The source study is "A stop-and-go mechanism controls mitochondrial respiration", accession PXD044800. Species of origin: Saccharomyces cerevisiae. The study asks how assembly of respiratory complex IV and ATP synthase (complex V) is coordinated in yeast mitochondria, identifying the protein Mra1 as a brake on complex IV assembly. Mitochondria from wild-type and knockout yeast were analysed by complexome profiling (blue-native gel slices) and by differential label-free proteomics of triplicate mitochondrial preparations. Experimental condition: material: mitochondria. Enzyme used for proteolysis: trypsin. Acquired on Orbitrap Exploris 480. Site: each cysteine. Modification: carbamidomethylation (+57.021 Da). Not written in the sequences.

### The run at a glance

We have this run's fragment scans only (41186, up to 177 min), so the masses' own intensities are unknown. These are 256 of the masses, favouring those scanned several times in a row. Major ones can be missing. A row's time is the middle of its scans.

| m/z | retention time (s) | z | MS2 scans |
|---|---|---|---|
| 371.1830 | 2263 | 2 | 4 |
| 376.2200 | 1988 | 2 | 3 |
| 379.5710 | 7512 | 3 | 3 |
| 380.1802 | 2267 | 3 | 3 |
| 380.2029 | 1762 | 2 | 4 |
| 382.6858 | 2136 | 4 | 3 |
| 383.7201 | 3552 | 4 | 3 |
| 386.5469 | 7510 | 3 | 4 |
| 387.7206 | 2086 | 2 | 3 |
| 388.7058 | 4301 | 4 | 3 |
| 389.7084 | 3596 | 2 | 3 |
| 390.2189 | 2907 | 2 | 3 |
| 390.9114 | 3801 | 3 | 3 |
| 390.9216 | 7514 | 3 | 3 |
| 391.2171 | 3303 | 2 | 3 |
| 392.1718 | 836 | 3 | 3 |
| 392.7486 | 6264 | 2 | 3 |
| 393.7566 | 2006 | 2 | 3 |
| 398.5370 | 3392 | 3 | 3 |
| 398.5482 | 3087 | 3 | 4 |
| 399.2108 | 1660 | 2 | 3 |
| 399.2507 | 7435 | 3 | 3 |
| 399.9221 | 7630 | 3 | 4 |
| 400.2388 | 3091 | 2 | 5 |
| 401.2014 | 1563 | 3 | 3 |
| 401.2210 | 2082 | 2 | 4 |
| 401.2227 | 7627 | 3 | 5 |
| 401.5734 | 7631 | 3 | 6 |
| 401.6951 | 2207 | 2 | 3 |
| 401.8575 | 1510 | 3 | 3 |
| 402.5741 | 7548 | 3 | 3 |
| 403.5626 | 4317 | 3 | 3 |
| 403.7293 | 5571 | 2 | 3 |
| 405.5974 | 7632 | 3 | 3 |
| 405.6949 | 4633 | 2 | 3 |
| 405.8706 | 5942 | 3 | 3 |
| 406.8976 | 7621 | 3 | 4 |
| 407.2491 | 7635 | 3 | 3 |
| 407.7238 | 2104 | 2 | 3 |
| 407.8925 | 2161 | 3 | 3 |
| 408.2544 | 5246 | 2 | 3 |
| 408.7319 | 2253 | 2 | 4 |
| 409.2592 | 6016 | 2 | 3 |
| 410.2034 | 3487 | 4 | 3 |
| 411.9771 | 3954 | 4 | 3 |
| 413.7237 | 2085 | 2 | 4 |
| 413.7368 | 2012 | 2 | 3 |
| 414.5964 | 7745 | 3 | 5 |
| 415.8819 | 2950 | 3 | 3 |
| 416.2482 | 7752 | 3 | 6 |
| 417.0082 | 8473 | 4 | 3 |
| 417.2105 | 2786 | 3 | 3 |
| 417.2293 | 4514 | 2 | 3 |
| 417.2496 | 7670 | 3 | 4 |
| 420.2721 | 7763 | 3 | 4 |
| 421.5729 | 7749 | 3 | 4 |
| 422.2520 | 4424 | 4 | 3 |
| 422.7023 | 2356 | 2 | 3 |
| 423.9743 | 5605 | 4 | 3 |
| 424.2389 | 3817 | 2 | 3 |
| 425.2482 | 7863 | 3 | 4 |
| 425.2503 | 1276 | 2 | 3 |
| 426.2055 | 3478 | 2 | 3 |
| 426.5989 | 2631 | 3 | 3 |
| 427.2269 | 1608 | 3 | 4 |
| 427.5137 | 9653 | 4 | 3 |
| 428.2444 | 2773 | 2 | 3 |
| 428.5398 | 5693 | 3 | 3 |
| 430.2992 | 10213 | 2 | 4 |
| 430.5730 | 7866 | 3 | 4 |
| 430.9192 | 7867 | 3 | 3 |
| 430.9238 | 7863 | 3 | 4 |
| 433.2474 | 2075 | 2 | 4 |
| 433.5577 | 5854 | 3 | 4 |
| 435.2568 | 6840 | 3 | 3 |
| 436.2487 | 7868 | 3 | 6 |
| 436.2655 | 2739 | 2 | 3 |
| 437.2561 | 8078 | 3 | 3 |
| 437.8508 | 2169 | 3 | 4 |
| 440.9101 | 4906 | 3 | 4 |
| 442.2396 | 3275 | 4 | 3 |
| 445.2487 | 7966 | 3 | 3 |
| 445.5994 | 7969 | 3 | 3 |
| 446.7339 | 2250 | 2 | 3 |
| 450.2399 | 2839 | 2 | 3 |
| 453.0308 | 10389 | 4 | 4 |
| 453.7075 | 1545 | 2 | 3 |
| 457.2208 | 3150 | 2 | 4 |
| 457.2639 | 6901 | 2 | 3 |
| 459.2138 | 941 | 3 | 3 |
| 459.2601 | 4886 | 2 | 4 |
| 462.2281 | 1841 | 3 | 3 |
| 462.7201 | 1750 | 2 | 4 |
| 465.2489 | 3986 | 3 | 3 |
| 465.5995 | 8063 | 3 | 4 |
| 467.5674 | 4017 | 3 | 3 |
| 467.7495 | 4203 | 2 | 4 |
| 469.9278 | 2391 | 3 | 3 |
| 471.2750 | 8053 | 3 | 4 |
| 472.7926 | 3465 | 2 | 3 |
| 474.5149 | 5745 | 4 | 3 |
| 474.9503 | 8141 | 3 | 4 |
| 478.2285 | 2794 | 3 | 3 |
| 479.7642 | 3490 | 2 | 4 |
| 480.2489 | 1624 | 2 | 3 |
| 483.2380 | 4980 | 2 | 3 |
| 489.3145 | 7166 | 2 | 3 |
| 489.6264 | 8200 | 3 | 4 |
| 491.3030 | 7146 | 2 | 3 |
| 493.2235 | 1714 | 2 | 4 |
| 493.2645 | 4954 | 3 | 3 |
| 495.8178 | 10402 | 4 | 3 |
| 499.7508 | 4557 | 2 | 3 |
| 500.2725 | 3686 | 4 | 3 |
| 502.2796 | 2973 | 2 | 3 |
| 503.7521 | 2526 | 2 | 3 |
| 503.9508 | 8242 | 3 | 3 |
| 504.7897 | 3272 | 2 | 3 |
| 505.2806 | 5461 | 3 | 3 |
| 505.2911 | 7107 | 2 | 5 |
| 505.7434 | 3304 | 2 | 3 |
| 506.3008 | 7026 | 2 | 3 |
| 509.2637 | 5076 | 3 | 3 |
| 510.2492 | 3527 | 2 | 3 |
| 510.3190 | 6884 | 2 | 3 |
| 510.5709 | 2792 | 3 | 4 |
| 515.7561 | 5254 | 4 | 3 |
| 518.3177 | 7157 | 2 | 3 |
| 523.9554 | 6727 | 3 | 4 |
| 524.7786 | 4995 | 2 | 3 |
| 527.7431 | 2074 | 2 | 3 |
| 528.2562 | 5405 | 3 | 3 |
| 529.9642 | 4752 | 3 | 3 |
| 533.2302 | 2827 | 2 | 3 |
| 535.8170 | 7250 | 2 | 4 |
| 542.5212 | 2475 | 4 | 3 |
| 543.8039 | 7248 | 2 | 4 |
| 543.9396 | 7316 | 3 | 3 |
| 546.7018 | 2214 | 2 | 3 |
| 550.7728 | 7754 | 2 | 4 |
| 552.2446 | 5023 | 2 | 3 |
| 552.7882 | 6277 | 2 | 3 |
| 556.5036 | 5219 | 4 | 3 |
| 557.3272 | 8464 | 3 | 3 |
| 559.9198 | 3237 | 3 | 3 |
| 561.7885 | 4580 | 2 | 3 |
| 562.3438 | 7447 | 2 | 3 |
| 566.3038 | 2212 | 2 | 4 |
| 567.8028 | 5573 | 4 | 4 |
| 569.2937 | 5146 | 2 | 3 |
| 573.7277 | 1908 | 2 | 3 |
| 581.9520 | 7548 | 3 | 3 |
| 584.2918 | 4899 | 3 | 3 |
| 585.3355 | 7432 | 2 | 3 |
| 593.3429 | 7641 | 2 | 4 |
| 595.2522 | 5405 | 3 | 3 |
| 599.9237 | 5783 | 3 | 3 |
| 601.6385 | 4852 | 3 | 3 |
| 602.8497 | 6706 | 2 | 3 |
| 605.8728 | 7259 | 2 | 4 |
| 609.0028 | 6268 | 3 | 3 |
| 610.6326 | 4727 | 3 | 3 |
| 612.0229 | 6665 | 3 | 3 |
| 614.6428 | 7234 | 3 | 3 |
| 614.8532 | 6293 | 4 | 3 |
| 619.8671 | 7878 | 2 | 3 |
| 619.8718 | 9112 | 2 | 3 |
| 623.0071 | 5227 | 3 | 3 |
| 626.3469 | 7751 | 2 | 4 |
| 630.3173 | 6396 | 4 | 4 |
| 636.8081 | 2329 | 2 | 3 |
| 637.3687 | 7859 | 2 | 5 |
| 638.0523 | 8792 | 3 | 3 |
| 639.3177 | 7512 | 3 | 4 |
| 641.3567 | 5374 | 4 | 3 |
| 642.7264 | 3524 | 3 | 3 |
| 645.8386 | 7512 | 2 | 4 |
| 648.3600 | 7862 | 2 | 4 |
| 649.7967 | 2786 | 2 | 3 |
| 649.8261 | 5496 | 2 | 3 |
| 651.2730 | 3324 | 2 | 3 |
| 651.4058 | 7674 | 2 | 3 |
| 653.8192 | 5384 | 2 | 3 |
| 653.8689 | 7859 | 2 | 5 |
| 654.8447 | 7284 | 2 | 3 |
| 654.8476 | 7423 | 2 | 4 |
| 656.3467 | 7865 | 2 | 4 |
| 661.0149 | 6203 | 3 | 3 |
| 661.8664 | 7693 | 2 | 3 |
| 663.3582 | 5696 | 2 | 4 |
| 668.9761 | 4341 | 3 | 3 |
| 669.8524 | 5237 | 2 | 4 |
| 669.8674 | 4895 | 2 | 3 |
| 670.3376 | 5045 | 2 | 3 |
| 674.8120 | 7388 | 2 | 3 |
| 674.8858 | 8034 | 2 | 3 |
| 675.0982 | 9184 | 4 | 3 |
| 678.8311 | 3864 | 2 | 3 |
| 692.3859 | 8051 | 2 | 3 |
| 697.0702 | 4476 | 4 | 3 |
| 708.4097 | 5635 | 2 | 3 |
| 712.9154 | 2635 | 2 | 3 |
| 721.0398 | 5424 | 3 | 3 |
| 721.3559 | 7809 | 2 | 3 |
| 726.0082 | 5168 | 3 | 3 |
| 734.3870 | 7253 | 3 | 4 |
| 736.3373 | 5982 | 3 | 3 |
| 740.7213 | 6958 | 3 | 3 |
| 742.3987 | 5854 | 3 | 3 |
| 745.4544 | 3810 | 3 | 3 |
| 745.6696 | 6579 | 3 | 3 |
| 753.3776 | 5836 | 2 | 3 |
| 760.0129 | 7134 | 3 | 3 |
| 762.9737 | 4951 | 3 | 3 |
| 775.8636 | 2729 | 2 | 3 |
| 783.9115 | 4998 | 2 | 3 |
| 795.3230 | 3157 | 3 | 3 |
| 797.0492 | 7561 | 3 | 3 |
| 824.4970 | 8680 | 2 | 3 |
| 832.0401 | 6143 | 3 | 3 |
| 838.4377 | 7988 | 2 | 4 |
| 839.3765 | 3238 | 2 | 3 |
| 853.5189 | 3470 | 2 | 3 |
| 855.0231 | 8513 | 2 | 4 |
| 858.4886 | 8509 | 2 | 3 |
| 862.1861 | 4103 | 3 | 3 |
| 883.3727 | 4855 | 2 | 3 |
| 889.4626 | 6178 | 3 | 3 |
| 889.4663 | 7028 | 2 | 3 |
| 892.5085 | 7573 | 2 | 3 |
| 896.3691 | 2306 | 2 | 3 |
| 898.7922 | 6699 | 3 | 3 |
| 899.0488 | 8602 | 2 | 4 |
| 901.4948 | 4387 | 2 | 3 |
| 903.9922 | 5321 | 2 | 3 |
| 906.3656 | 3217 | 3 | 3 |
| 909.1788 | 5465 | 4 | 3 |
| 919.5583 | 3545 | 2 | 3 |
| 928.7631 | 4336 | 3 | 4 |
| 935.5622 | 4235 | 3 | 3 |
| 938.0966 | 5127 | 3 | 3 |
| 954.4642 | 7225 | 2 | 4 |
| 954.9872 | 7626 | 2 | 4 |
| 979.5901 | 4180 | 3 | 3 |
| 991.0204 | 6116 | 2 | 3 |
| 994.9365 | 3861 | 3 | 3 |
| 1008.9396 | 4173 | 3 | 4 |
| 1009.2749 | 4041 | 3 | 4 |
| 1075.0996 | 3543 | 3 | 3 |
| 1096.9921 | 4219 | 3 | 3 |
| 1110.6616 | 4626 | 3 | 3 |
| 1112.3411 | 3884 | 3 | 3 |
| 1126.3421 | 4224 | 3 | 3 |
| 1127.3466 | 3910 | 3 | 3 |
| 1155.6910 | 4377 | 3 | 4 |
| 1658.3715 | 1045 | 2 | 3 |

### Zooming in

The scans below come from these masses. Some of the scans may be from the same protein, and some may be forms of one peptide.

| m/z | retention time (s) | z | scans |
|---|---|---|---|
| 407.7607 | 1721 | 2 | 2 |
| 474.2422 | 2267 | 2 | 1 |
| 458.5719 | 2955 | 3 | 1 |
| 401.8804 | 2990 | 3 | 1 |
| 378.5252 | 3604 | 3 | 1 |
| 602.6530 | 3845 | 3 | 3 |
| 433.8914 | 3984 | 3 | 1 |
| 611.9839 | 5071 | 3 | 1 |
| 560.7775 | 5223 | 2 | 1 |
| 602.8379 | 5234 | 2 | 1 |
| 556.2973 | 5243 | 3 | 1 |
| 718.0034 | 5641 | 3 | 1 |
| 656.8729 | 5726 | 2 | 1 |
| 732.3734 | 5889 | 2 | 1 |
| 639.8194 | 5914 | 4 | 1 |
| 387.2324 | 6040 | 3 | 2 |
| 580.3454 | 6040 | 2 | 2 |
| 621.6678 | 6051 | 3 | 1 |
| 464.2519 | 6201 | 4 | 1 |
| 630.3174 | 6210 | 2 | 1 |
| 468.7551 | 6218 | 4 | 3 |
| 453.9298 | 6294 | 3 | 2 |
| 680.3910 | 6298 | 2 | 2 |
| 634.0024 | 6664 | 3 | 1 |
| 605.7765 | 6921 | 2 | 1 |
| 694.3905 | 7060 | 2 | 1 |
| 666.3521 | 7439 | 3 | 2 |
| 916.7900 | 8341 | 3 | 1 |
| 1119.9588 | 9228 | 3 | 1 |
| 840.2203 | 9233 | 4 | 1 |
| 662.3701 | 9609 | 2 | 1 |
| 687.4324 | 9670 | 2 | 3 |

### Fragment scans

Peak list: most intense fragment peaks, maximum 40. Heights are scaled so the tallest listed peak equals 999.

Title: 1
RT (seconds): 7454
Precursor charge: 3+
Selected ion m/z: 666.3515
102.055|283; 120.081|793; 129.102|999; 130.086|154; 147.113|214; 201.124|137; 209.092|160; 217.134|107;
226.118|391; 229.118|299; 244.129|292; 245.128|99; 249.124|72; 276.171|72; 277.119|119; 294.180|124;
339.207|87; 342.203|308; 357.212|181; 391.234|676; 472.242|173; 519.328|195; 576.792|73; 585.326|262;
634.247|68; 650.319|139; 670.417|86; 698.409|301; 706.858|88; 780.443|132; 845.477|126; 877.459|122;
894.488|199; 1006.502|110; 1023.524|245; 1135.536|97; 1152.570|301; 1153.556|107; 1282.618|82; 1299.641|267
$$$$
Identified fragments:
mz,ion
147.113,y(1) +K
294.180,y(2) +F
391.234,y(3) +P
519.328,y(4) +K
780.443,y(6) +NF
894.488,y(7) +N
1023.524,y(8) +E
1152.570,y(9) +E
576.792,y(9)^2
1299.641,y(10) +F
650.319,y(10)^2
706.858,y(11)^2 +L
877.459,y(14)^2 +IDL
244.129,b(2) +DK
357.212,b(3) +I
472.242,b(4) +D
585.326,b(5) +L
698.409,b(6) +L
845.477,b(7) +F
129.102,y(1)-H2O
130.086,y(1)-NH3
276.171,y(2)-H2O
1006.502,y(8)-NH3
1135.536,y(9)-NH3
1282.618,y(10)-NH3
226.118,b(2)-H2O
339.207,b(3)-H2O
670.417,a(6)
201.124,internal ID-CO
217.134,internal PF-CO
229.118,internal ID
245.128,internal PF
249.124,internal FE-CO
277.119,internal FE
342.203,internal IDL
102.055,imm(E)
120.081,imm(F)
Peptide matches: {"DKIDLLFEENNFKPFK": "very strong, 99%"}
From: Rotenone-insensitive NADH-ubiquinone oxidoreductase, mitochondrial (NDI1, P32340)

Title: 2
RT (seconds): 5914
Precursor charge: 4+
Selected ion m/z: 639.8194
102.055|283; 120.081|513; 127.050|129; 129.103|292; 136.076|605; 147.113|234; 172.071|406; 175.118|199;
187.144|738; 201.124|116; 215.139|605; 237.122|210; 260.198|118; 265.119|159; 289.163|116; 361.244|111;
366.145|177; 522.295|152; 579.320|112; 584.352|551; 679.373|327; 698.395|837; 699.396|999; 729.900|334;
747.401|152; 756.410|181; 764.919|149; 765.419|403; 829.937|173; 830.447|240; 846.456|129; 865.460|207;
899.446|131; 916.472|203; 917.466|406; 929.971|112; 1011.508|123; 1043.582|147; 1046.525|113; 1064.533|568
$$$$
Identified fragments:
mz,ion
147.113,y(1) +K
260.198,y(2) +I
361.244,y(3) +T
1043.582,y(9)
522.295,y(9)^2
579.320,y(10)^2 +N
679.373,y(12)^2 +SI
729.900,y(13)^2 +T
765.419,y(14)^2 +A
829.937,y(15)^2 +E
865.460,y(16)^2 +A
929.971,y(17)^2 +E
1011.508,y(18)^2 +Y
172.071,b(2) +GN
129.103,y(1)-H2O
756.410,y(14)-H2O^2
102.055,imm(E)
136.076,imm(Y)
Peptide matches: {"GNVTYYEAEATSINPDRNTVTIK": "very strong, 99%"}
From: Rotenone-insensitive NADH-ubiquinone oxidoreductase, mitochondrial (NDI1, P32340)

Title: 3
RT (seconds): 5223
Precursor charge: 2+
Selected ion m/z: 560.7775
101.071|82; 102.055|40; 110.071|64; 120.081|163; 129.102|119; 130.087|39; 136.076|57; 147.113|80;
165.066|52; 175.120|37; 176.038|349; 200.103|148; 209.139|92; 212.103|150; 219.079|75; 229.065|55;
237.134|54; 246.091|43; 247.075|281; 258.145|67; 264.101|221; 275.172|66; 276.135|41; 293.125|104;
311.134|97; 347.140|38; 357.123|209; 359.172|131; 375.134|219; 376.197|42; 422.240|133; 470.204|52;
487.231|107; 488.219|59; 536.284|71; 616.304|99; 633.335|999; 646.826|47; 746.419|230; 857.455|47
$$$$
Identified fragments:
mz,ion
147.113,y(1) +K
275.172,y(2) +Q
422.240,y(3) +F
536.284,y(4) +N
633.335,y(5) +P
746.419,y(6) +I
176.038,b(1) +[Formyl]-M[Oxidation]
247.075,b(2) +A
375.134,b(3) +Q
488.219,b(4) +I
129.102,y(1)-H2O
130.087,y(1)-NH3
258.145,y(2)-NH3
616.304,y(5)-NH3
857.455,y(7)-NH3
229.065,b(2)-H2O
311.134,b(3)-CH4SO
357.123,b(3)-H2O
470.204,b(4)-H2O
219.079,a(2)
347.140,a(3)
200.103,internal AQ
212.103,internal PN
276.135,internal FQ
359.172,internal PNF
487.231,internal PNFQ
101.071,imm(Q)
120.081,imm(F)
Peptide matches: {"[Formyl]-M[Oxidation]AQIPNFQK": "strong, 85%"}
From: Rotenone-insensitive NADH-ubiquinone oxidoreductase, mitochondrial (NDI1, P32340)

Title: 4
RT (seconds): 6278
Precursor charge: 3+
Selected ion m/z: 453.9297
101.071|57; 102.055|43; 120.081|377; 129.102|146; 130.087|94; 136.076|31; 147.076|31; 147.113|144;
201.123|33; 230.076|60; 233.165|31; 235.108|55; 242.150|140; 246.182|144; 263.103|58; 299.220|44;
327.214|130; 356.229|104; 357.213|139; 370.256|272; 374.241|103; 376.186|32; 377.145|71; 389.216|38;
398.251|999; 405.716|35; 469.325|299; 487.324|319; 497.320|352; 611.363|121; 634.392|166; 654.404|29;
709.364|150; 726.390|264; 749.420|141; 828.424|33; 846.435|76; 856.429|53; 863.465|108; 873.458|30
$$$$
Identified fragments:
mz,ion
147.113,y(1) +K
246.182,y(2) +V
374.241,y(3) +Q
487.324,y(4) +L
634.392,y(5) +F
749.420,y(6) +D
863.465,y(7) +N
327.214,b(3) +RGL
398.251,b(4) +A
497.320,b(5) +V
611.363,b(6) +N
726.390,b(7) +D
873.458,b(8) +F
129.102,y(1)-H2O
130.087,y(1)-NH3
356.229,y(3)-H2O
357.213,y(3)-NH3
846.435,y(7)-NH3
709.364,b(7)-NH3
856.429,b(8)-NH3
299.220,a(3)
370.256,a(4)
469.325,a(5)
230.076,internal ND
235.108,internal DF-CO
242.150,internal LQ
263.103,internal DF
376.186,internal DFL
377.145,internal NDF
389.216,internal FLQ
101.071,imm(Q)
120.081,imm(F)
Peptide matches: {"RGLAVNDFLQVK": "very strong, 99%"}
From: Rotenone-insensitive NADH-ubiquinone oxidoreductase, mitochondrial (NDI1, P32340)

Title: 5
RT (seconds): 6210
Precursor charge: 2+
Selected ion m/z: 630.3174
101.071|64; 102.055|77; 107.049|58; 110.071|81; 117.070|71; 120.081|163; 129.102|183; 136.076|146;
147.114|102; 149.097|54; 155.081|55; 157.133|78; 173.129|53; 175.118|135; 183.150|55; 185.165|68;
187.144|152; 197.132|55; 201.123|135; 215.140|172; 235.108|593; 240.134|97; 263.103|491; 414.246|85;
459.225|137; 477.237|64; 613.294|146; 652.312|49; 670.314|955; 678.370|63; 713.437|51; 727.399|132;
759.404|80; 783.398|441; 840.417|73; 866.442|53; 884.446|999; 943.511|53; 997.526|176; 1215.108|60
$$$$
Identified fragments:
mz,ion
175.118,y(1) +R
613.294,y(5)
670.314,y(6) +G
783.398,y(7) +L
884.446,y(8) +T
997.526,y(9) +I
263.103,b(2) +DF
477.237,b(4) +IT
866.442,y(8)-H2O
459.225,b(4)-H2O
235.108,a(2)
187.144,internal IT-CO
215.140,internal IT
120.081,imm(F)
136.076,imm(Y)
Peptide matches: {"DFITLGSSTYR": "very strong, 99%"}
From: Ammonia transport outward protein 3 (ATO3, Q12359)

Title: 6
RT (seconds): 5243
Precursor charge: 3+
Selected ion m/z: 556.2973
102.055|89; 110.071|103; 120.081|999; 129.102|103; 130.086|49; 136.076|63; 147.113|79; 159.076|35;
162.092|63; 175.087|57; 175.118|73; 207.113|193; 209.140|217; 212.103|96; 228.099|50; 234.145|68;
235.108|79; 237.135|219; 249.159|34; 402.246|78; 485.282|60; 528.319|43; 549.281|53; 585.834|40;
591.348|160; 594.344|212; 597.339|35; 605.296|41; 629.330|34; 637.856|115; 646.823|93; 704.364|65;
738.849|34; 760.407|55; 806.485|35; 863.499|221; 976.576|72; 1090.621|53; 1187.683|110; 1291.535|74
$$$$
Identified fragments:
mz,ion
147.113,y(1) +K
234.145,y(2) +S
591.348,y(5) +PLF
806.485,y(7) +SK
863.499,y(8) +G
976.576,y(9) +L
1090.621,y(10) +N
1187.683,y(11) +P
594.344,y(11)^2
637.856,y(12)^2 +S
760.407,y(15)^2 +SGT
235.108,b(2) +FS
129.102,y(1)-H2O
130.086,y(1)-NH3
585.834,y(11)-NH3^2
207.113,a(2)
159.076,internal GT
212.103,internal PN
597.339,internal PNLGSK
120.081,imm(F)
Peptide matches: {"FSGTSPNLGSKPLFSK": "very strong, 99%"}
From: Mitochondrial membrane protein FMP33 (FMP33, P46998)

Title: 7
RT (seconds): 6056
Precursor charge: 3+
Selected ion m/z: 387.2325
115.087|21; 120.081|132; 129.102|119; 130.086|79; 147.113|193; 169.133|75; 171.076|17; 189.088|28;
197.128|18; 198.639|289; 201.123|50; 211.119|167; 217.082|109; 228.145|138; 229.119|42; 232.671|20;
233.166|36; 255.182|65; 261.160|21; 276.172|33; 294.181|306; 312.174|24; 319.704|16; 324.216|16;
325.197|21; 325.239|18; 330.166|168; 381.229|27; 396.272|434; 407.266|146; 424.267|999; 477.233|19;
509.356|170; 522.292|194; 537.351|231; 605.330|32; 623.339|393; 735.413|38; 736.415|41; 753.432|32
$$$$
Identified fragments:
mz,ion
147.113,y(1) +K
294.181,y(2) +F
407.266,y(3) +L
522.292,y(4) +D
623.339,y(5) +T
312.174,y(5)^2
228.145,b(2) +AR
325.197,b(3) +P
424.267,b(4) +V
537.351,b(5) +I
319.704,b(6)^2 +T
753.432,b(7) +D
129.102,y(1)-H2O
130.086,y(1)-NH3
276.172,y(2)-H2O
605.330,y(5)-H2O
211.119,b(2)-NH3
735.413,b(7)-H2O
396.272,a(4)
509.356,a(5)
381.229,precursor-H2O^3
169.133,internal PV-CO
189.088,internal TD-CO
197.128,internal PV
201.123,internal DL-CO
217.082,internal TD
229.119,internal DL
233.166,internal LF-CO
261.160,internal LF
330.166,internal ITD
477.233,internal TDLF
120.081,imm(F)
Peptide matches: {"ARPVITDLFK": "very strong, 99%"}
From: Rotenone-insensitive NADH-ubiquinone oxidoreductase, mitochondrial (NDI1, P32340)

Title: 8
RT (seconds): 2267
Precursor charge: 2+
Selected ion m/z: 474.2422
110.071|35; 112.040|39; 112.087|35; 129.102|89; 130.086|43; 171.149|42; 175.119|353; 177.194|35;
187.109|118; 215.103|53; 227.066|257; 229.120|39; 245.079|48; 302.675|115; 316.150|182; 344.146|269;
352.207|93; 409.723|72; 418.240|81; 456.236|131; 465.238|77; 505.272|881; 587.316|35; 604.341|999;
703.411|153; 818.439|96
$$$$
Identified fragments:
mz,ion
175.119,y(1) +R
418.240,y(3) +KD
505.272,y(4) +S
604.341,y(5) +V
302.675,y(5)^2
703.411,y(6) +V
352.207,y(6)^2
818.439,y(7) +D
409.723,y(7)^2
245.079,b(2) +[Acetyl]-SD
344.146,b(3) +V
587.316,y(5)-NH3
227.066,b(2)-H2O
316.150,a(3)
465.238,precursor-H2O^2
187.109,internal VS
215.103,internal DV
112.087,imm(R-NH3)
Peptide matches: {"[Acetyl]-SDVVSKDR": "very strong, 99%"}
From: Peroxisomal membrane protein PEX14 (PEX14, P53112)

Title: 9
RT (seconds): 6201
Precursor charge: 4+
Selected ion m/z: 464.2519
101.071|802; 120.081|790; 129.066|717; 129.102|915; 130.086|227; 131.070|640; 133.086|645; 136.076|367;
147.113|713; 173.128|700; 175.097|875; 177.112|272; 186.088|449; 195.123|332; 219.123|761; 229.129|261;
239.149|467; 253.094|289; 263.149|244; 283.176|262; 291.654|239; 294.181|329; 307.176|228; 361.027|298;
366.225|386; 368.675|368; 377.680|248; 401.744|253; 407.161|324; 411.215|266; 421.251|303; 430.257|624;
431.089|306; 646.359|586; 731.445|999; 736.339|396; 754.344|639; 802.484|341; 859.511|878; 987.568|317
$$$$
Identified fragments:
mz,ion
147.113,y(1) +K
294.181,y(2) +F
731.445,y(7)
366.225,y(7)^2
802.484,y(8) +A
401.744,y(8)^2
859.511,y(9) +G
430.257,y(9)^2
987.568,y(11) +GA
754.344,b(8)
377.680,b(8)^2
129.102,y(1)-H2O
130.086,y(1)-NH3
421.251,y(9)-H2O^2
736.339,b(8)-H2O
368.675,b(8)-H2O^2
101.071,internal AG-CO
129.066,internal AG
186.088,internal GAG
253.094,internal HD
120.081,imm(F)
Peptide matches: {"GKHDTAGSIGAGALT[Dehydrated]GALFK": "very weak, 35%"}
From: Mitochondrial import inner membrane translocase subunit TIM23 (TIM23, P32897), if the peptide is right

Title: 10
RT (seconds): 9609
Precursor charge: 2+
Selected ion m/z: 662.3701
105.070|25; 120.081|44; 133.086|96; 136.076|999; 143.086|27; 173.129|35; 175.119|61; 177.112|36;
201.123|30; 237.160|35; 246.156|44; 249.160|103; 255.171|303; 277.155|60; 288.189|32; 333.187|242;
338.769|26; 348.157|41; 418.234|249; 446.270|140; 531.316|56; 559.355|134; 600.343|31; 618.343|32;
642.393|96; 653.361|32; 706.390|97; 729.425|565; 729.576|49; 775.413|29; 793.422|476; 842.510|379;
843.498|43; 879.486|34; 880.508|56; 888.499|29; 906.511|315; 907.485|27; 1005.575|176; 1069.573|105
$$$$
Identified fragments:
mz,ion
175.119,y(1) +R
246.156,y(2) +A
333.187,y(3) +S
446.270,y(4) +L
559.355,y(5) +I
706.390,y(6) +M[Oxidation]
793.422,y(7) +S
906.511,y(8) +L
1069.573,y(9) +Y
255.171,b(2) +[Formyl]-IL
418.234,b(3) +Y
531.316,b(4) +L
618.343,b(5) +S
642.393,y(6)-CH4SO
729.425,y(7)-CH4SO
775.413,y(7)-H2O
842.510,y(8)-CH4SO
888.499,y(8)-H2O
1005.575,y(9)-CH4SO
237.160,b(2)-H2O
600.343,b(5)-H2O
653.361,precursor-H2O^2
173.129,internal LS-CO
201.123,internal LS
249.160,internal LY-CO
277.155,internal LY
348.157,internal LSM[Oxidation]
136.076,imm(Y)
Peptide matches: {"[Formyl]-ILYLSM[Oxidation]ILSAR": "strong, 90%"}
From: Rotenone-insensitive NADH-ubiquinone oxidoreductase, mitochondrial (NDI1, P32340)

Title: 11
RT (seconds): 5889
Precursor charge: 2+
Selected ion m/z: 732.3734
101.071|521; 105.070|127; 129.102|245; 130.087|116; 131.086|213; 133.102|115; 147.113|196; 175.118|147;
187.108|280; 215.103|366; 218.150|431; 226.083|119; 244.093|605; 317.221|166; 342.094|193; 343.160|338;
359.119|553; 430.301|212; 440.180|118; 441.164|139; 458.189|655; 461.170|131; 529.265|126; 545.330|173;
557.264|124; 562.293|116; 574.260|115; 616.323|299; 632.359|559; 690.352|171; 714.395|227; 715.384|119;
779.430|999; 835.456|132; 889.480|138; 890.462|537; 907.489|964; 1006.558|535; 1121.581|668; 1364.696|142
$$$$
Identified fragments:
mz,ion
147.113,y(1) +K
218.150,y(2) +A
317.221,y(3) +V
430.301,y(4) +L
545.330,y(5) +D
632.359,y(6) +S
779.430,y(7) +F
907.489,y(8) +Q
1006.558,y(9) +V
1121.581,y(10) +D
215.103,b(2) +VD
343.160,b(3) +Q
458.189,b(4) +D
557.264,b(5) +V
129.102,y(1)-H2O
130.087,y(1)-NH3
889.480,y(8)-H2O
890.462,y(8)-NH3
616.323,y(11)-H2O^2
440.180,b(4)-H2O
441.164,b(4)-NH3
187.108,a(2)
529.265,a(5)
244.093,internal DQ
359.119,internal DQD
101.071,imm(Q)
Peptide matches: {"VDQDVQFSDLVAK": "very strong, 99%"}
From: Large ribosomal subunit protein mL50 (MRPL13, Q02204)

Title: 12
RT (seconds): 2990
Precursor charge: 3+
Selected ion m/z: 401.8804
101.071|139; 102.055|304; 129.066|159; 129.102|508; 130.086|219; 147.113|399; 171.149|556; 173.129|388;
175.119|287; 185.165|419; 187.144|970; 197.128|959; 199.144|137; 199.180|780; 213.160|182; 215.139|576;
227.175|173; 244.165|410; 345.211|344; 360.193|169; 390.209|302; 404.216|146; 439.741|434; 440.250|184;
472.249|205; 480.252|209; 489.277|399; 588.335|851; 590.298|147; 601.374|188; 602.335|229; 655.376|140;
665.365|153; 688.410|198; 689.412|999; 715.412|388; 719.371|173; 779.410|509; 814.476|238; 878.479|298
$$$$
Identified fragments:
mz,ion
147.113,y(1) +K
244.165,y(2) +P
719.371,y(6)
360.193,y(6)^2
129.102,y(1)-H2O
130.086,y(1)-NH3
655.376,y(6)-CH4SO
472.249,y(8)-H2O^2
102.055,a(1)
215.139,a(2)
Peptide matches: {"EIEIAM[Oxidation]KEPK": "strong, 90%"}
From: Peroxisomal membrane protein PEX14 (PEX14, P53112)

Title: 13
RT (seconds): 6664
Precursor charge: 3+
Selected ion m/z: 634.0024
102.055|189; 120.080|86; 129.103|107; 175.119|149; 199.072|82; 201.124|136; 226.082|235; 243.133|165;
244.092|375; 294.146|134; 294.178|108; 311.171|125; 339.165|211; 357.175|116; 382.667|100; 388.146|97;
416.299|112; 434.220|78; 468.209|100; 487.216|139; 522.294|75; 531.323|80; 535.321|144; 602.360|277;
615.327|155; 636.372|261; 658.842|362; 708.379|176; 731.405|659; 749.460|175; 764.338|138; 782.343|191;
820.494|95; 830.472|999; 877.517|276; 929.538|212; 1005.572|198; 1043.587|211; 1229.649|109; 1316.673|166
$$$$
Identified fragments:
mz,ion
294.178,y(2) +FK
535.321,y(5) +GAL
636.372,y(6) +T
749.460,y(7) +L
820.494,y(8) +A
877.517,y(9) +G
1005.572,y(11) +GA
782.343,b(8)
129.103,y(1)-H2O
764.338,b(8)-H2O
382.667,b(8)-H2O^2
468.209,b(10)-NH3^2
120.080,imm(F)
Peptide matches: {"[Formyl]-GKHDTAGSIGAGALTGALFK": "very weak, 20%", "GK[Formyl]HDTAGSIGAGALTGALFK": "very weak, 10%"}
From: Mitochondrial import inner membrane translocase subunit TIM23 (TIM23, P32897), if the peptide is right

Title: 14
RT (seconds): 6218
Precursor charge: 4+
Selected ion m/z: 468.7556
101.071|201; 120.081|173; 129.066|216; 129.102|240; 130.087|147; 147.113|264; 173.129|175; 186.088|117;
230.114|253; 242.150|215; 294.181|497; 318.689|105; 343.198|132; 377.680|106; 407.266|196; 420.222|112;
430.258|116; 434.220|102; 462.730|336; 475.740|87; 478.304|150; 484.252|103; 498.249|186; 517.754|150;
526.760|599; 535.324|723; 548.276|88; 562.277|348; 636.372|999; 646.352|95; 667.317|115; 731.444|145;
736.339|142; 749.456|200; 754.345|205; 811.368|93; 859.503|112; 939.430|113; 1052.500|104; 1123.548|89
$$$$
Identified fragments:
mz,ion
147.113,y(1) +K
294.181,y(2) +F
407.266,y(3) +L
478.304,y(4) +A
535.324,y(5) +G
636.372,y(6) +T
318.689,y(6)^2
749.456,y(7) +L
667.317,b(7)
754.345,b(8) +S
377.680,b(8)^2
434.220,b(9)^2 +I
462.730,b(10)^2 +G
498.249,b(11)^2 +A
526.760,b(12)^2 +G
1123.548,b(13) +A
562.277,b(13)^2
129.102,y(1)-H2O
130.087,y(1)-NH3
731.444,y(7)-H2O
859.503,y(9)-H2O
430.258,y(9)-H2O^2
736.339,b(8)-H2O
517.754,b(12)-H2O^2
101.071,internal AG-CO
129.066,internal AG
186.088,internal GAG
230.114,internal TAG
242.150,internal IGA
343.198,internal GALT
120.081,imm(F)
Peptide matches: {"GKHDTAGSIGAGALTGALFK": "very strong, 99%"}
From: Mitochondrial import inner membrane translocase subunit TIM23 (TIM23, P32897)

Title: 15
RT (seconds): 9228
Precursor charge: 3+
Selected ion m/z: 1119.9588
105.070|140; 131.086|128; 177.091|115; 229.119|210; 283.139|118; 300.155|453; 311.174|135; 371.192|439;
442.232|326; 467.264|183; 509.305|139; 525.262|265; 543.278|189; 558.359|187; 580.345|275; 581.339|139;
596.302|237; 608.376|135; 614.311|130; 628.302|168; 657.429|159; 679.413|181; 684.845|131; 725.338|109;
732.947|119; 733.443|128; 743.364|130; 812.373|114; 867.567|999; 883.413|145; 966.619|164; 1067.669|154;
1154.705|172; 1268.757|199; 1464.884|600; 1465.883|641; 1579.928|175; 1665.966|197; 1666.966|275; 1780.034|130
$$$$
Identified fragments:
mz,ion
558.359,y(5)
657.429,y(6) +V
867.567,y(8) +PI
966.619,y(9) +V
1067.669,y(10) +T
1154.705,y(11) +S
1268.757,y(12) +N
1464.884,y(14) +PV
732.947,y(14)^2
1665.966,y(16) +SN
229.119,b(2) +DL
300.155,b(3) +A
371.192,b(4) +A
442.232,b(5) +A
543.278,b(6) +T
614.311,b(7) +A
743.364,b(8) +E
525.262,b(6)-H2O
596.302,b(7)-H2O
725.338,b(8)-H2O
812.373,b(9)-H2O
883.413,b(10)-H2O
283.139,internal APN
311.174,internal NPV
467.264,internal PNAAI
509.305,internal PIVAQ
580.345,internal PNAAIL
608.376,internal PIVAQV
733.443,y(14)^2 iso1
1465.883,y(14) iso1
1666.966,y(16) iso1
Peptide matches: {"DLAAATAESAPNAAILVISNPVNSTVPIVAQVLK": "strong, 90%"}
From: Malate dehydrogenase, mitochondrial (MDH1, P17505)

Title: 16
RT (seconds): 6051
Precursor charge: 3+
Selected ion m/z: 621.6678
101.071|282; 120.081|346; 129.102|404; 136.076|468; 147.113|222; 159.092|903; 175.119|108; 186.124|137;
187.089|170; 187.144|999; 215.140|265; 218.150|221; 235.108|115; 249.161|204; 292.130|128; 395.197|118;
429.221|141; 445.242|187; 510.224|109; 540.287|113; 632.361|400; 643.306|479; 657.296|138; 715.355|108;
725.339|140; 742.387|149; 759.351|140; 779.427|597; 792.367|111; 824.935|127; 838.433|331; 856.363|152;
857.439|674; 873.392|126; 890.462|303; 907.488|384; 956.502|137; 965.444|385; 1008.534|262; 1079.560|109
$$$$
Against scan 11, this peptide measures about 399.25 Da heavier. Shared peaks include scan 11's y(1), y(2), y(6), y(7) and y(8). Shifted by that mass: that scan's b(4) to 857.439 (b(8) here), b(5) to 956.502 (b(9) here).
Identified fragments:
mz,ion
147.113,y(1) +K
218.150,y(2) +A
632.361,y(6)
779.427,y(7) +F
907.488,y(8) +Q
824.935,y(15)^2
215.140,b(2) +TL
857.439,b(8)
429.221,b(8)^2
956.502,b(9) +V
129.102,y(1)-H2O
890.462,y(8)-NH3
445.242,y(8)-H2O^2
187.144,a(2)
186.124,internal GK
235.108,internal FS
101.071,imm(Q)
120.081,imm(F)
Peptide matches: {"TLGKVDQDVQFSDLVAK": "strong, 90%"}
From: Large ribosomal subunit protein mL50 (MRPL13, Q02204)

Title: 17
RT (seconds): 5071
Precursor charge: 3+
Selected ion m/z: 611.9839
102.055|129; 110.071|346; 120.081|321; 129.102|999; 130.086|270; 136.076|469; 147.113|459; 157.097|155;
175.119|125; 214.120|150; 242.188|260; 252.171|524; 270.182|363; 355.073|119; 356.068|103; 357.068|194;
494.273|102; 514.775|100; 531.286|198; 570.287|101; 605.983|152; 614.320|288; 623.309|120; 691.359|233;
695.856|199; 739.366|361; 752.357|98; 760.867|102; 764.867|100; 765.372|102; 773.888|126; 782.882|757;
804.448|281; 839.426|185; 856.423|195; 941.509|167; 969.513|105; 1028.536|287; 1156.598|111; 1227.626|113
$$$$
Identified fragments:
mz,ion
147.113,y(1) +K
691.359,y(6)
804.448,y(7) +L
941.509,y(8) +H
1028.536,y(9) +S
514.775,y(9)^2
1156.598,y(10) +Q
1227.626,y(11) +A
614.320,y(11)^2
695.856,y(12)^2 +Y
739.366,y(13)^2 +S
782.882,y(14)^2 +S
839.426,y(15)^2 +L
157.097,b(1) +[Formyl]-K
270.182,b(2) +L
130.086,y(1)-NH3
570.287,y(10)-NH3^2
773.888,y(14)-H2O^2
252.171,b(2)-H2O
129.102,a(1)
242.188,a(2)
605.983,precursor-H2O^3
102.055,imm(E)
110.071,imm(H)
136.076,imm(Y)
Peptide matches: {"[Formyl]-KLSSYAQSHLENTSIK": "weak, 50%", "K[Formyl]LSSYAQSHLENTSIK": "weak, 40%"}
From: Rotenone-insensitive NADH-ubiquinone oxidoreductase, mitochondrial (NDI1, P32340)

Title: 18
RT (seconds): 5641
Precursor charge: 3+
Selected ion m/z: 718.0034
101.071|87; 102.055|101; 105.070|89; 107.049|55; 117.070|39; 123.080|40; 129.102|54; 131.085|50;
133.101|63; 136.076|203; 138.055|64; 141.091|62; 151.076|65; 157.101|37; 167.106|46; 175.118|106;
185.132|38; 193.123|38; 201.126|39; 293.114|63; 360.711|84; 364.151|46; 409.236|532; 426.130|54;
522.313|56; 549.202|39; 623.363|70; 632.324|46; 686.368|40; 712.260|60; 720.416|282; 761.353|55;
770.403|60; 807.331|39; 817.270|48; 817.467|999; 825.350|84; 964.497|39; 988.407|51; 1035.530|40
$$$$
Identified fragments:
mz,ion
175.118,y(1) +R
409.236,y(3) +PH
522.313,y(4) +L
623.363,y(5) +T
720.416,y(6) +P
360.711,y(6)^2
817.467,y(7) +P
964.497,y(8) +M[Oxidation]
1035.530,y(9) +A
549.202,b(5)
712.260,b(6) +Y
825.350,b(7) +L
988.407,b(8) +Y
807.331,b(7)-H2O
293.114,internal YE
364.151,internal YEA
426.130,internal DM[Oxidation]Y
101.071,imm(Q)
102.055,imm(E)
136.076,imm(Y)
Peptide matches: {"ASQDM[Oxidation]YLYEAM[Oxidation]PPTLPHR": "strong, 90%"}
From: Peroxisomal membrane protein PEX14 (PEX14, P53112)

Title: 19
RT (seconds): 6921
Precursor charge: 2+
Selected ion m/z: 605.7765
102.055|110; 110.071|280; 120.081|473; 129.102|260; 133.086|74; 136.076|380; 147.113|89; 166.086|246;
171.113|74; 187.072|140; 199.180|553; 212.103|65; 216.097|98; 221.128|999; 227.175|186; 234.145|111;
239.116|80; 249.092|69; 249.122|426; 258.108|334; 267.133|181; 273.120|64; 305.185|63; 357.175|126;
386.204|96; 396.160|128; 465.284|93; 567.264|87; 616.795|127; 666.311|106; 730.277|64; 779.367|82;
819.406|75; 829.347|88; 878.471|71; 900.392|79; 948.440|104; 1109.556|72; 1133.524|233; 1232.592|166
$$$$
Identified fragments:
mz,ion
166.086,y(1) +F
267.133,y(2) +T
249.122,b(2) +TF
396.160,y(3)-H2O
779.367,b(8)-H2O
221.128,a(2)
171.113,internal GL
216.097,internal TGG
249.092,internal M[Oxidation]T
273.120,internal TGGG
120.081,imm(F)
136.076,imm(Y)
Peptide matches: {"TFYTGGGLM[Oxidation]TF": "weak, 60%"}
From: Rotenone-insensitive NADH-ubiquinone oxidoreductase, mitochondrial (NDI1, P32340), if the peptide is right

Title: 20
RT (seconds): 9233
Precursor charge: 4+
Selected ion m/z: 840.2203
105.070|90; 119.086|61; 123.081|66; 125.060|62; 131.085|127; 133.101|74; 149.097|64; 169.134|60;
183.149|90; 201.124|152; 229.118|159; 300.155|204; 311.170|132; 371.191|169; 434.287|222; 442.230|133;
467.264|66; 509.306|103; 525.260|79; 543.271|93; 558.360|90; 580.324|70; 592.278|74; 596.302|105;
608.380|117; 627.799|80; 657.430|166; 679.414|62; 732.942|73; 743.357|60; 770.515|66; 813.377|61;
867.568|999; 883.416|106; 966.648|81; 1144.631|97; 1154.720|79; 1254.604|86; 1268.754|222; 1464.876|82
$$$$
The same neutral mass as scan 15, in a different charge state and at about the same time. Shared peaks include scan 15's b(8), y(5), y(6), y(8), y(11), y(12), y(14) and y(14)^2.
Identified fragments:
mz,ion
558.360,y(5)
657.430,y(6) +V
770.515,y(7) +I
867.568,y(8) +P
434.287,y(8)^2
1154.720,y(11) +STV
1268.754,y(12) +N
1464.876,y(14) +PV
732.942,y(14)^2
229.118,b(2) +DL
300.155,b(3) +A
371.191,b(4) +A
442.230,b(5) +A
543.271,b(6) +T
743.357,b(8) +AE
1254.604,b(14)
525.260,b(6)-H2O
596.302,b(7)-H2O
883.416,b(10)-H2O
201.124,a(2)
311.170,internal NPV
467.264,internal PNAAI
509.306,internal PIVAQ
608.380,internal PIVAQV
Peptide matches: {"DLAAATAESAPNAAILVISNPVNSTVPIVAQVLK": "strong, 90%"}
From: Malate dehydrogenase, mitochondrial (MDH1, P17505)

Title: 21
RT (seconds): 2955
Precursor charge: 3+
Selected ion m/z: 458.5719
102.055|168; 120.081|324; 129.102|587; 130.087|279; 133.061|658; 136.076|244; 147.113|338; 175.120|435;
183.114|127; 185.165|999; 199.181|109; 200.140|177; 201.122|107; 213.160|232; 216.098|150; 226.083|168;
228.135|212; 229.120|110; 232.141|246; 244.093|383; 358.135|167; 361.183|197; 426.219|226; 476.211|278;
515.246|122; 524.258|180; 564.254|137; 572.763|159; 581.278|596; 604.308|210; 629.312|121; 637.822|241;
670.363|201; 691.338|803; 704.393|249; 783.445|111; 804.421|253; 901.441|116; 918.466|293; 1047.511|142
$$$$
Identified fragments:
mz,ion
175.120,y(1) +R
232.141,y(2) +G
361.183,y(3) +E
476.211,y(4) +D
604.308,y(5) +K
691.338,y(6) +S
804.421,y(7) +L
918.466,y(8) +N
1047.511,y(9) +E
524.258,y(9)^2
581.278,y(10)^2 +N
637.822,y(11)^2 +L
213.160,b(2) +VL
901.441,y(8)-NH3
572.763,y(10)-NH3^2
629.312,y(11)-NH3^2
185.165,a(2)
183.114,internal LS-H2O
200.140,internal LN-CO
201.122,internal LS
216.098,internal NE-CO
226.083,internal NE-H2O
228.135,internal LN
244.093,internal NE
358.135,internal NEN
102.055,imm(E)
Peptide matches: {"VLNENLSKDEGR": "very strong, 99%"}
From: Protein TOM71 (TOM71, P38825)

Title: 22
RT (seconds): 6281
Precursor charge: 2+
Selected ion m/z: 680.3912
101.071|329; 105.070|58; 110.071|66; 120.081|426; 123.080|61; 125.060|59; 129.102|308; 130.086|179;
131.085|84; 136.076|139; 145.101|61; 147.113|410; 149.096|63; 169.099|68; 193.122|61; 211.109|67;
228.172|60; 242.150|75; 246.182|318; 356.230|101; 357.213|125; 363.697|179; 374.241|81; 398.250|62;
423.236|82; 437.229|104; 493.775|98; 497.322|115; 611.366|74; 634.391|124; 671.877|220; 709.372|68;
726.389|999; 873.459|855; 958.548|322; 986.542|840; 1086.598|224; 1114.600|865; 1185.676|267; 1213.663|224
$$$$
The same neutral mass as scan 4, at another charge and at about the same time. Shared peaks include that scan's b(5), b(6), b(7), b(8), y(1), y(2), y(3) and y(5).
Identified fragments:
mz,ion
147.113,y(1) +K
246.182,y(2) +V
374.241,y(3) +Q
634.391,y(5) +FL
398.250,b(4)
497.322,b(5) +V
611.366,b(6) +N
726.389,b(7) +D
363.697,b(7)^2
873.459,b(8) +F
437.229,b(8)^2
986.542,b(9) +L
493.775,b(9)^2
1114.600,b(10) +Q
1213.663,b(11) +V
129.102,y(1)-H2O
130.086,y(1)-NH3
228.172,y(2)-H2O
356.230,y(3)-H2O
357.213,y(3)-NH3
423.236,y(7)-H2O^2
1185.676,y(11)-H2O
709.372,b(7)-NH3
958.548,a(9)
671.877,precursor-NH3^2
242.150,internal LQ
101.071,imm(Q)
120.081,imm(F)
Peptide matches: {"RGLAVNDFLQVK": "very strong, 99%"}
From: Rotenone-insensitive NADH-ubiquinone oxidoreductase, mitochondrial (NDI1, P32340)

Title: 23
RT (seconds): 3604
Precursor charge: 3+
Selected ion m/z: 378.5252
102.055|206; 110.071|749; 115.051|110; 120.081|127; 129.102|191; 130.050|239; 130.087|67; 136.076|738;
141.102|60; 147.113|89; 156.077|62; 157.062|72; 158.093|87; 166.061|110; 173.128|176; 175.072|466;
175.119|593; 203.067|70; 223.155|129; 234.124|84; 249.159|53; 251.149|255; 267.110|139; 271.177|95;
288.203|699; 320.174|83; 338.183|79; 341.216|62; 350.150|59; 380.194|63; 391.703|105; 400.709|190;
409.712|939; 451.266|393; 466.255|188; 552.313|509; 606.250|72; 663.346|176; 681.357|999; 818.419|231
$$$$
Identified fragments:
mz,ion
175.119,y(1) +R
288.203,y(2) +I
451.266,y(3) +Y
552.313,y(4) +T
681.357,y(5) +E
818.419,y(6) +H
409.712,y(6)^2
466.255,y(7)^2 +L
203.067,b(2) +DS
158.093,y(1)-NH3
271.177,y(2)-NH3
663.346,y(5)-H2O
400.709,y(6)-H2O^2
175.072,a(2)
223.155,internal LH-CO
251.149,internal LH
267.110,internal HE
320.174,internal SLH-H2O
338.183,internal SLH
380.194,internal LHE
102.055,imm(E)
110.071,imm(H)
136.076,imm(Y)
Peptide matches: {"DSLHETYIR": "very strong, 99%"}
From: Peroxisomal biogenesis factor 8 (PEX8, P53248)

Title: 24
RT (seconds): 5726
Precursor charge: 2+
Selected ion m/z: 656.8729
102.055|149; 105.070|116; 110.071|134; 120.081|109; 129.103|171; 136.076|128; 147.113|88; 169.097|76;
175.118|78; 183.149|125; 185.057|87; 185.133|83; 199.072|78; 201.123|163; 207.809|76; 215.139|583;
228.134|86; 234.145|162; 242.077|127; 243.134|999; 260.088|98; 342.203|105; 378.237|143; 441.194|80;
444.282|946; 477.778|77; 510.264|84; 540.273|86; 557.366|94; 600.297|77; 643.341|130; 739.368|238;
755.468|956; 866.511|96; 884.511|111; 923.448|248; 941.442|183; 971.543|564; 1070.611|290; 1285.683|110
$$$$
Identified fragments:
mz,ion
147.113,y(1) +K
234.145,y(2) +S
444.282,y(4) +PI
557.366,y(5) +L
755.468,y(7) +PT
378.237,y(7)^2
884.511,y(8) +E
971.543,y(9) +S
1070.611,y(10) +V
243.134,b(2) +LE
342.203,b(3) +V
129.103,y(1)-H2O
540.273,b(5)-H2O
215.139,a(2)
201.123,internal IS
102.055,imm(E)
Peptide matches: {"LEVSEPTLPISK": "very strong, 99%"}
From: Peroxisomal biogenesis factor 8 (PEX8, P53248)

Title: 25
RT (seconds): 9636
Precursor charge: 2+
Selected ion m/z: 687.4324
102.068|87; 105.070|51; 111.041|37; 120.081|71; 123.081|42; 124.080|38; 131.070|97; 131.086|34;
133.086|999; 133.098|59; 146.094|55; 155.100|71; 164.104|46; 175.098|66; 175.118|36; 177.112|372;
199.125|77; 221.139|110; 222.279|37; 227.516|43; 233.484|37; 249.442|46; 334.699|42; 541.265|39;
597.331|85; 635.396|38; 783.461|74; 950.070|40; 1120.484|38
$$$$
Identified fragments: none made
Peptide matches: no reliable match

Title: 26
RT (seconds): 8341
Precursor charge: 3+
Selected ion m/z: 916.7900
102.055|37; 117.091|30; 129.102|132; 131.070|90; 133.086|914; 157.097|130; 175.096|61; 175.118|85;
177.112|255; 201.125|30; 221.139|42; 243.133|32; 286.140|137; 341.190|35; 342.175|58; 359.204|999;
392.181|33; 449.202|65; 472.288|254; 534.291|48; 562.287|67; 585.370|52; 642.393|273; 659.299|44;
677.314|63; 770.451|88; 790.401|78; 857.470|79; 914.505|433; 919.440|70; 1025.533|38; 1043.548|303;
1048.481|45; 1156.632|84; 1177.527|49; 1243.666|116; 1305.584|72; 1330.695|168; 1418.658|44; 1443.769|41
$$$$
Identified fragments:
mz,ion
175.118,y(1) +R
359.204,y(3) +PS
472.288,y(4) +I
585.370,y(5) +L
642.393,y(6) +G
770.451,y(7) +Q
914.505,y(9) +GS
1043.548,y(10) +E
1156.632,y(11) +L
1243.666,y(12) +S
1330.695,y(13) +S
1443.769,y(14) +L
157.097,b(2) +GV
286.140,b(3) +E
449.202,b(4) +Y
562.287,b(5) +L
677.314,b(6) +D
790.401,b(7) +L
919.440,b(8) +E
1048.481,b(9) +E
1177.527,b(10) +E
1305.584,b(11) +Q
1418.658,b(12) +L
341.190,y(3)-H2O
342.175,y(3)-NH3
1025.533,y(10)-H2O
659.299,b(6)-H2O
129.102,a(2)
534.291,a(5)
201.125,internal LS
243.133,internal LE
392.181,internal VEY
102.055,imm(E)
Peptide matches: {"GVEYLDLEEEQLSSLEGSQGLIPSR": "very strong, 99%"}
From: Mitochondrial import inner membrane translocase subunit TIM23 (TIM23, P32897)

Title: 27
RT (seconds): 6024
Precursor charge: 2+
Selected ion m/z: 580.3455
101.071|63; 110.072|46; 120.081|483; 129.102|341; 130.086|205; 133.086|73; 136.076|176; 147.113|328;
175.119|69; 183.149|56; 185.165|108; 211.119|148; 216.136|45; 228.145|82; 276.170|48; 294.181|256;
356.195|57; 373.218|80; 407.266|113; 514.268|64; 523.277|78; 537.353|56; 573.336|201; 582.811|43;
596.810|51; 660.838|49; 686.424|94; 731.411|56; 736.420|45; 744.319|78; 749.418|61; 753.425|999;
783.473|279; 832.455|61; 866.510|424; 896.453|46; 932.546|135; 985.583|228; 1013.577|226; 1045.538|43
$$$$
The same neutral mass as scan 7, in a different charge state. Shared peaks include that scan's b(2), b(5), b(7), y(1), y(2) and y(3).
Identified fragments:
mz,ion
147.113,y(1) +K
294.181,y(2) +F
407.266,y(3) +L
736.420,y(6) +ITD
932.546,y(8) +PV
228.145,b(2) +AR
537.353,b(5) +PVI
753.425,b(7) +TD
866.510,b(8) +L
1013.577,b(9) +F
129.102,y(1)-H2O
130.086,y(1)-NH3
276.170,y(2)-H2O
211.119,b(2)-NH3
985.583,a(9)
120.081,imm(F)
Peptide matches: {"ARPVITDLFK": "very strong, 99%"}
From: Rotenone-insensitive NADH-ubiquinone oxidoreductase, mitochondrial (NDI1, P32340)

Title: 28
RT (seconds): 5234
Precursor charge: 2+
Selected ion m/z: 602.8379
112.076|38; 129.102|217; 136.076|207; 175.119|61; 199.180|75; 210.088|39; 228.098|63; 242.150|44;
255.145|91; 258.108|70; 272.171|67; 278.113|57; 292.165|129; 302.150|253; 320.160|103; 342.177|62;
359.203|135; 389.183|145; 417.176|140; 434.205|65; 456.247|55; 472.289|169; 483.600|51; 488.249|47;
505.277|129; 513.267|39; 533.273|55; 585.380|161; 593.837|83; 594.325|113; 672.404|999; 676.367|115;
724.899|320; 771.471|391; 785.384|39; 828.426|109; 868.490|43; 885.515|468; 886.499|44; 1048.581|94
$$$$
Identified fragments:
mz,ion
175.119,y(1) +R
272.171,y(2) +P
359.203,y(3) +S
472.289,y(4) +I
672.404,y(6) +SI
771.471,y(7) +V
885.515,y(8) +N
1048.581,y(9) +Y
320.160,b(2) +[Formyl]-KY
434.205,b(3) +N
533.273,b(4) +V
255.145,y(2)-NH3
342.177,y(3)-NH3
868.490,y(8)-NH3
302.150,b(2)-H2O
417.176,b(3)-NH3
129.102,a(1)
292.165,a(2)
505.277,a(4)
593.837,precursor-H2O^2
594.325,precursor-NH3^2
278.113,internal YN
136.076,imm(Y)
Peptide matches: {"[Formyl]-KYNVSIISPR": "moderate, 70%", "K[Formyl]YNVSIISPR": "very weak, 20%"}
From: Rotenone-insensitive NADH-ubiquinone oxidoreductase, mitochondrial (NDI1, P32340)

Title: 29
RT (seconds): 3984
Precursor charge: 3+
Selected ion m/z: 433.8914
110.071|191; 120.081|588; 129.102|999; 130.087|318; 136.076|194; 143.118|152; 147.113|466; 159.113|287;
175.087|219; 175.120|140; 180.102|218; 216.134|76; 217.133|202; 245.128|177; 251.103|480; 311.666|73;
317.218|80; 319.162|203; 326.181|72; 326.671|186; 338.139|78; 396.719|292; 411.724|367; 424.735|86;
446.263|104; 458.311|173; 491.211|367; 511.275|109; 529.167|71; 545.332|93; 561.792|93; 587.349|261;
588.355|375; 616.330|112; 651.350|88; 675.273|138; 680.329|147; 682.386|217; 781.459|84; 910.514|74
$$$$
Identified fragments:
mz,ion
147.113,y(1) +K
317.218,y(3) +GI
159.113,y(3)^2
446.263,y(4) +E
545.332,y(5) +V
682.386,y(6) +H
781.459,y(7) +V
910.514,y(8) +E
129.102,y(1)-H2O
130.087,y(1)-NH3
511.275,y(9)-H2O^2
110.071,imm(H)
Peptide matches: {"IM[Oxidation]EEVHVEGIK": "very strong, 99%"}
From: Protein ECM18 (ECM18, Q04623)

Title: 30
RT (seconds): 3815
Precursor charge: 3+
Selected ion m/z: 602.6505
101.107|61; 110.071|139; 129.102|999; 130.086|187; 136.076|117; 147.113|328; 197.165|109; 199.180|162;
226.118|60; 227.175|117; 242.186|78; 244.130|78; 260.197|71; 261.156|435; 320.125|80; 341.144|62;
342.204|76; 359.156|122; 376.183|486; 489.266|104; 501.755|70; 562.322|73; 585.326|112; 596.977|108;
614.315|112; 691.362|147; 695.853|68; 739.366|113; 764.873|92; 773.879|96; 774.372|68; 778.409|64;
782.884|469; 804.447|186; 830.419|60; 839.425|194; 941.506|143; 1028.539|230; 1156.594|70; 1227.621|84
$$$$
Identified fragments:
mz,ion
147.113,y(1) +K
260.197,y(2) +I
562.322,y(5) +NTS
691.362,y(6) +E
804.447,y(7) +L
941.506,y(8) +H
1028.539,y(9) +S
1156.594,y(10) +Q
614.315,y(11)^2 +A
695.853,y(12)^2 +Y
739.366,y(13)^2 +S
782.884,y(14)^2 +S
839.425,y(15)^2 +L
242.186,b(2) +KL
778.409,b(7)
501.755,b(9)^2 +SH
773.879,b(14)^2
830.419,b(15)^2 +I
129.102,y(1)-H2O
130.086,y(1)-NH3
774.372,y(14)-NH3^2
764.873,b(14)-H2O^2
101.107,a(1)
596.977,precursor-NH3^3
110.071,imm(H)
136.076,imm(Y)
Peptide matches: {"KLSSYAQSHLENTSIK": "very strong, 99%"}
From: Rotenone-insensitive NADH-ubiquinone oxidoreductase, mitochondrial (NDI1, P32340)

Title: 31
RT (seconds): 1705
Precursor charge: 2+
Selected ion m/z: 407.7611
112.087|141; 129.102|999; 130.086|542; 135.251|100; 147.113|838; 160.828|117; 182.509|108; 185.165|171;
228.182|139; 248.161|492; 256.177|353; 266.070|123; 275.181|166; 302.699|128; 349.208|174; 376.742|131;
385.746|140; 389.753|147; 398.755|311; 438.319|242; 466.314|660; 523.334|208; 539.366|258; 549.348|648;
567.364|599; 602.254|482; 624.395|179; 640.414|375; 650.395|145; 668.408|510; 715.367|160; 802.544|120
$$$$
Identified fragments:
mz,ion
147.113,y(1) +K
248.161,y(2) +T
349.208,y(3) +T
256.177,b(2) +RV
466.314,b(4) +PL
567.364,b(5) +T
668.408,b(6) +T
129.102,y(1)-H2O
130.086,y(1)-NH3
549.348,b(5)-H2O
275.181,b(5)-H2O^2
650.395,b(6)-H2O
228.182,a(2)
438.319,a(4)
539.366,a(5)
640.414,a(6)
398.755,precursor-H2O^2
112.087,imm(R-NH3)
Peptide matches: {"RVPLTTK": "strong, 95%"}
From: Large ribosomal subunit protein mL41 (MRPL27, P36526)

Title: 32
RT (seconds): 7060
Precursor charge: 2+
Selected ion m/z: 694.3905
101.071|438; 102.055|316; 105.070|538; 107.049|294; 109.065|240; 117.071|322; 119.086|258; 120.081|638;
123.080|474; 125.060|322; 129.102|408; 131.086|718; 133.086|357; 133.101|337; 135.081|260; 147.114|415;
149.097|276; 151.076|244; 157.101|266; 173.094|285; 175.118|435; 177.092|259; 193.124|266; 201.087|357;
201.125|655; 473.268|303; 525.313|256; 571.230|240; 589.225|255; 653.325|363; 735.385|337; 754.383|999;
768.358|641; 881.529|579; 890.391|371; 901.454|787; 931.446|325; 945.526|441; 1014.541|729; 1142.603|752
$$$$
Identified fragments:
mz,ion
147.114,y(1) +K
525.313,b(5)
754.383,b(7) +ND
901.454,b(8) +F
1014.541,b(9) +L
1142.603,b(10) +Q
129.102,y(1)-H2O
101.071,imm(Q)
120.081,imm(F)
Peptide matches: {"[Formyl]-RGLAVNDFLQVK": "very weak, 30%"}
From: Rotenone-insensitive NADH-ubiquinone oxidoreductase, mitochondrial (NDI1, P32340), if the peptide is right

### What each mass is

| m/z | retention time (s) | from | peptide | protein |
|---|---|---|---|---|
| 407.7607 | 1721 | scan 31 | RVPLTTK | MRPL27 |
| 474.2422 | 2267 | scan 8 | [Acetyl]-SDVVSKDR | PEX14 |
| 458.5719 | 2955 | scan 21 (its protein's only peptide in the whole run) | VLNENLSKDEGR | TOM71 (rests on one peptide) |
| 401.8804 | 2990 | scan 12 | EIEIAM[Oxidation]KEPK | PEX14 |
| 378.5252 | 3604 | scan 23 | DSLHETYIR | PEX8 |
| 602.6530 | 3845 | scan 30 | KLSSYAQSHLENTSIK | NDI1 |
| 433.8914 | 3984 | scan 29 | IM[Oxidation]EEVHVEGIK | ECM18 |
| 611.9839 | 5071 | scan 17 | [Formyl]-KLSSYAQSHLENTSIK (site uncertain) | NDI1 |
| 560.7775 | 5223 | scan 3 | [Formyl]-M[Oxidation]AQIPNFQK | NDI1 |
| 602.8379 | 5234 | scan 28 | [Formyl]-KYNVSIISPR (site uncertain) | NDI1 |
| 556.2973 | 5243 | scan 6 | FSGTSPNLGSKPLFSK | FMP33 |
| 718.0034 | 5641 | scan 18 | ASQDM[Oxidation]YLYEAM[Oxidation]PPTLPHR | PEX14 |
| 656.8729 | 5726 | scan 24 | LEVSEPTLPISK | PEX8 |
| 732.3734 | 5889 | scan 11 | VDQDVQFSDLVAK | MRPL13 |
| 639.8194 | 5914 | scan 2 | GNVTYYEAEATSINPDRNTVTIK | NDI1 |
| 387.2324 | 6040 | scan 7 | ARPVITDLFK | NDI1 |
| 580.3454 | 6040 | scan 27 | ARPVITDLFK | NDI1 |
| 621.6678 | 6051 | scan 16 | TLGKVDQDVQFSDLVAK | MRPL13 |
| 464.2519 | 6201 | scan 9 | GKHDTAGSIGAGALT[Dehydrated]GALFK (only a guess) | TIM23, if the peptide is right |
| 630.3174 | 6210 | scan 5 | DFITLGSSTYR | ATO3 |
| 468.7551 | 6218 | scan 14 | GKHDTAGSIGAGALTGALFK | TIM23 |
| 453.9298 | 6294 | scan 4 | RGLAVNDFLQVK | NDI1 |
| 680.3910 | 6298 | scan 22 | RGLAVNDFLQVK | NDI1 |
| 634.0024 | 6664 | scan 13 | [Formyl]-GKHDTAGSIGAGALTGALFK (only a guess) | TIM23, if the peptide is right |
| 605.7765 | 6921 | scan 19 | TFYTGGGLM[Oxidation]TF (uncertain) | NDI1, if the peptide is right |
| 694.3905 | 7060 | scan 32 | [Formyl]-RGLAVNDFLQVK (only a guess) | NDI1, if the peptide is right |
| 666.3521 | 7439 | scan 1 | DKIDLLFEENNFKPFK | NDI1 |
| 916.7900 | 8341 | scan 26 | GVEYLDLEEEQLSSLEGSQGLIPSR | TIM23 |
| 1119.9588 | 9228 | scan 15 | DLAAATAESAPNAAILVISNPVNSTVPIVAQVLK | MDH1 |
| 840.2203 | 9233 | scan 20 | DLAAATAESAPNAAILVISNPVNSTVPIVAQVLK | MDH1 |
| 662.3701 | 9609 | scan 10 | [Formyl]-ILYLSM[Oxidation]ILSAR | NDI1 |
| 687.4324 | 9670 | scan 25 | unknown | - |

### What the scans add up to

- Scans 1, 2, 3, 4, 7, 10, 17, 22, 27, 28 and 30: 8 peptides of Rotenone-insensitive NADH-ubiquinone oxidoreductase, mitochondrial (NDI1, P32340). These scans cover residues 76-85, 120-142, 284-299, 343-352, 362-373, 410-418, 425-440 and 480-490 of its 513 residues. Scans 19 and 32 may belong here too.
- Scans 8, 12 and 18: 3 peptides of Peroxisomal membrane protein PEX14 (PEX14, P53112). These scans cover residues 2-9, 46-55 and 75-92 of its 341 residues.
- Scans 11 and 16: 2 peptides of Large ribosomal subunit protein mL50 (MRPL13, Q02204). These scans cover residues 140-156 of its 264 residues.
- Scans 14 and 26: 2 peptides of Mitochondrial import inner membrane translocase subunit TIM23 (TIM23, P32897). These scans cover residues 67-91 and 171-190 of its 222 residues. Scans 9 and 13 may belong here too.
- Scans 23 and 24: 2 peptides of Peroxisomal biogenesis factor 8 (PEX8, P53248). These scans cover residues 79-90 and 501-509 of its 589 residues.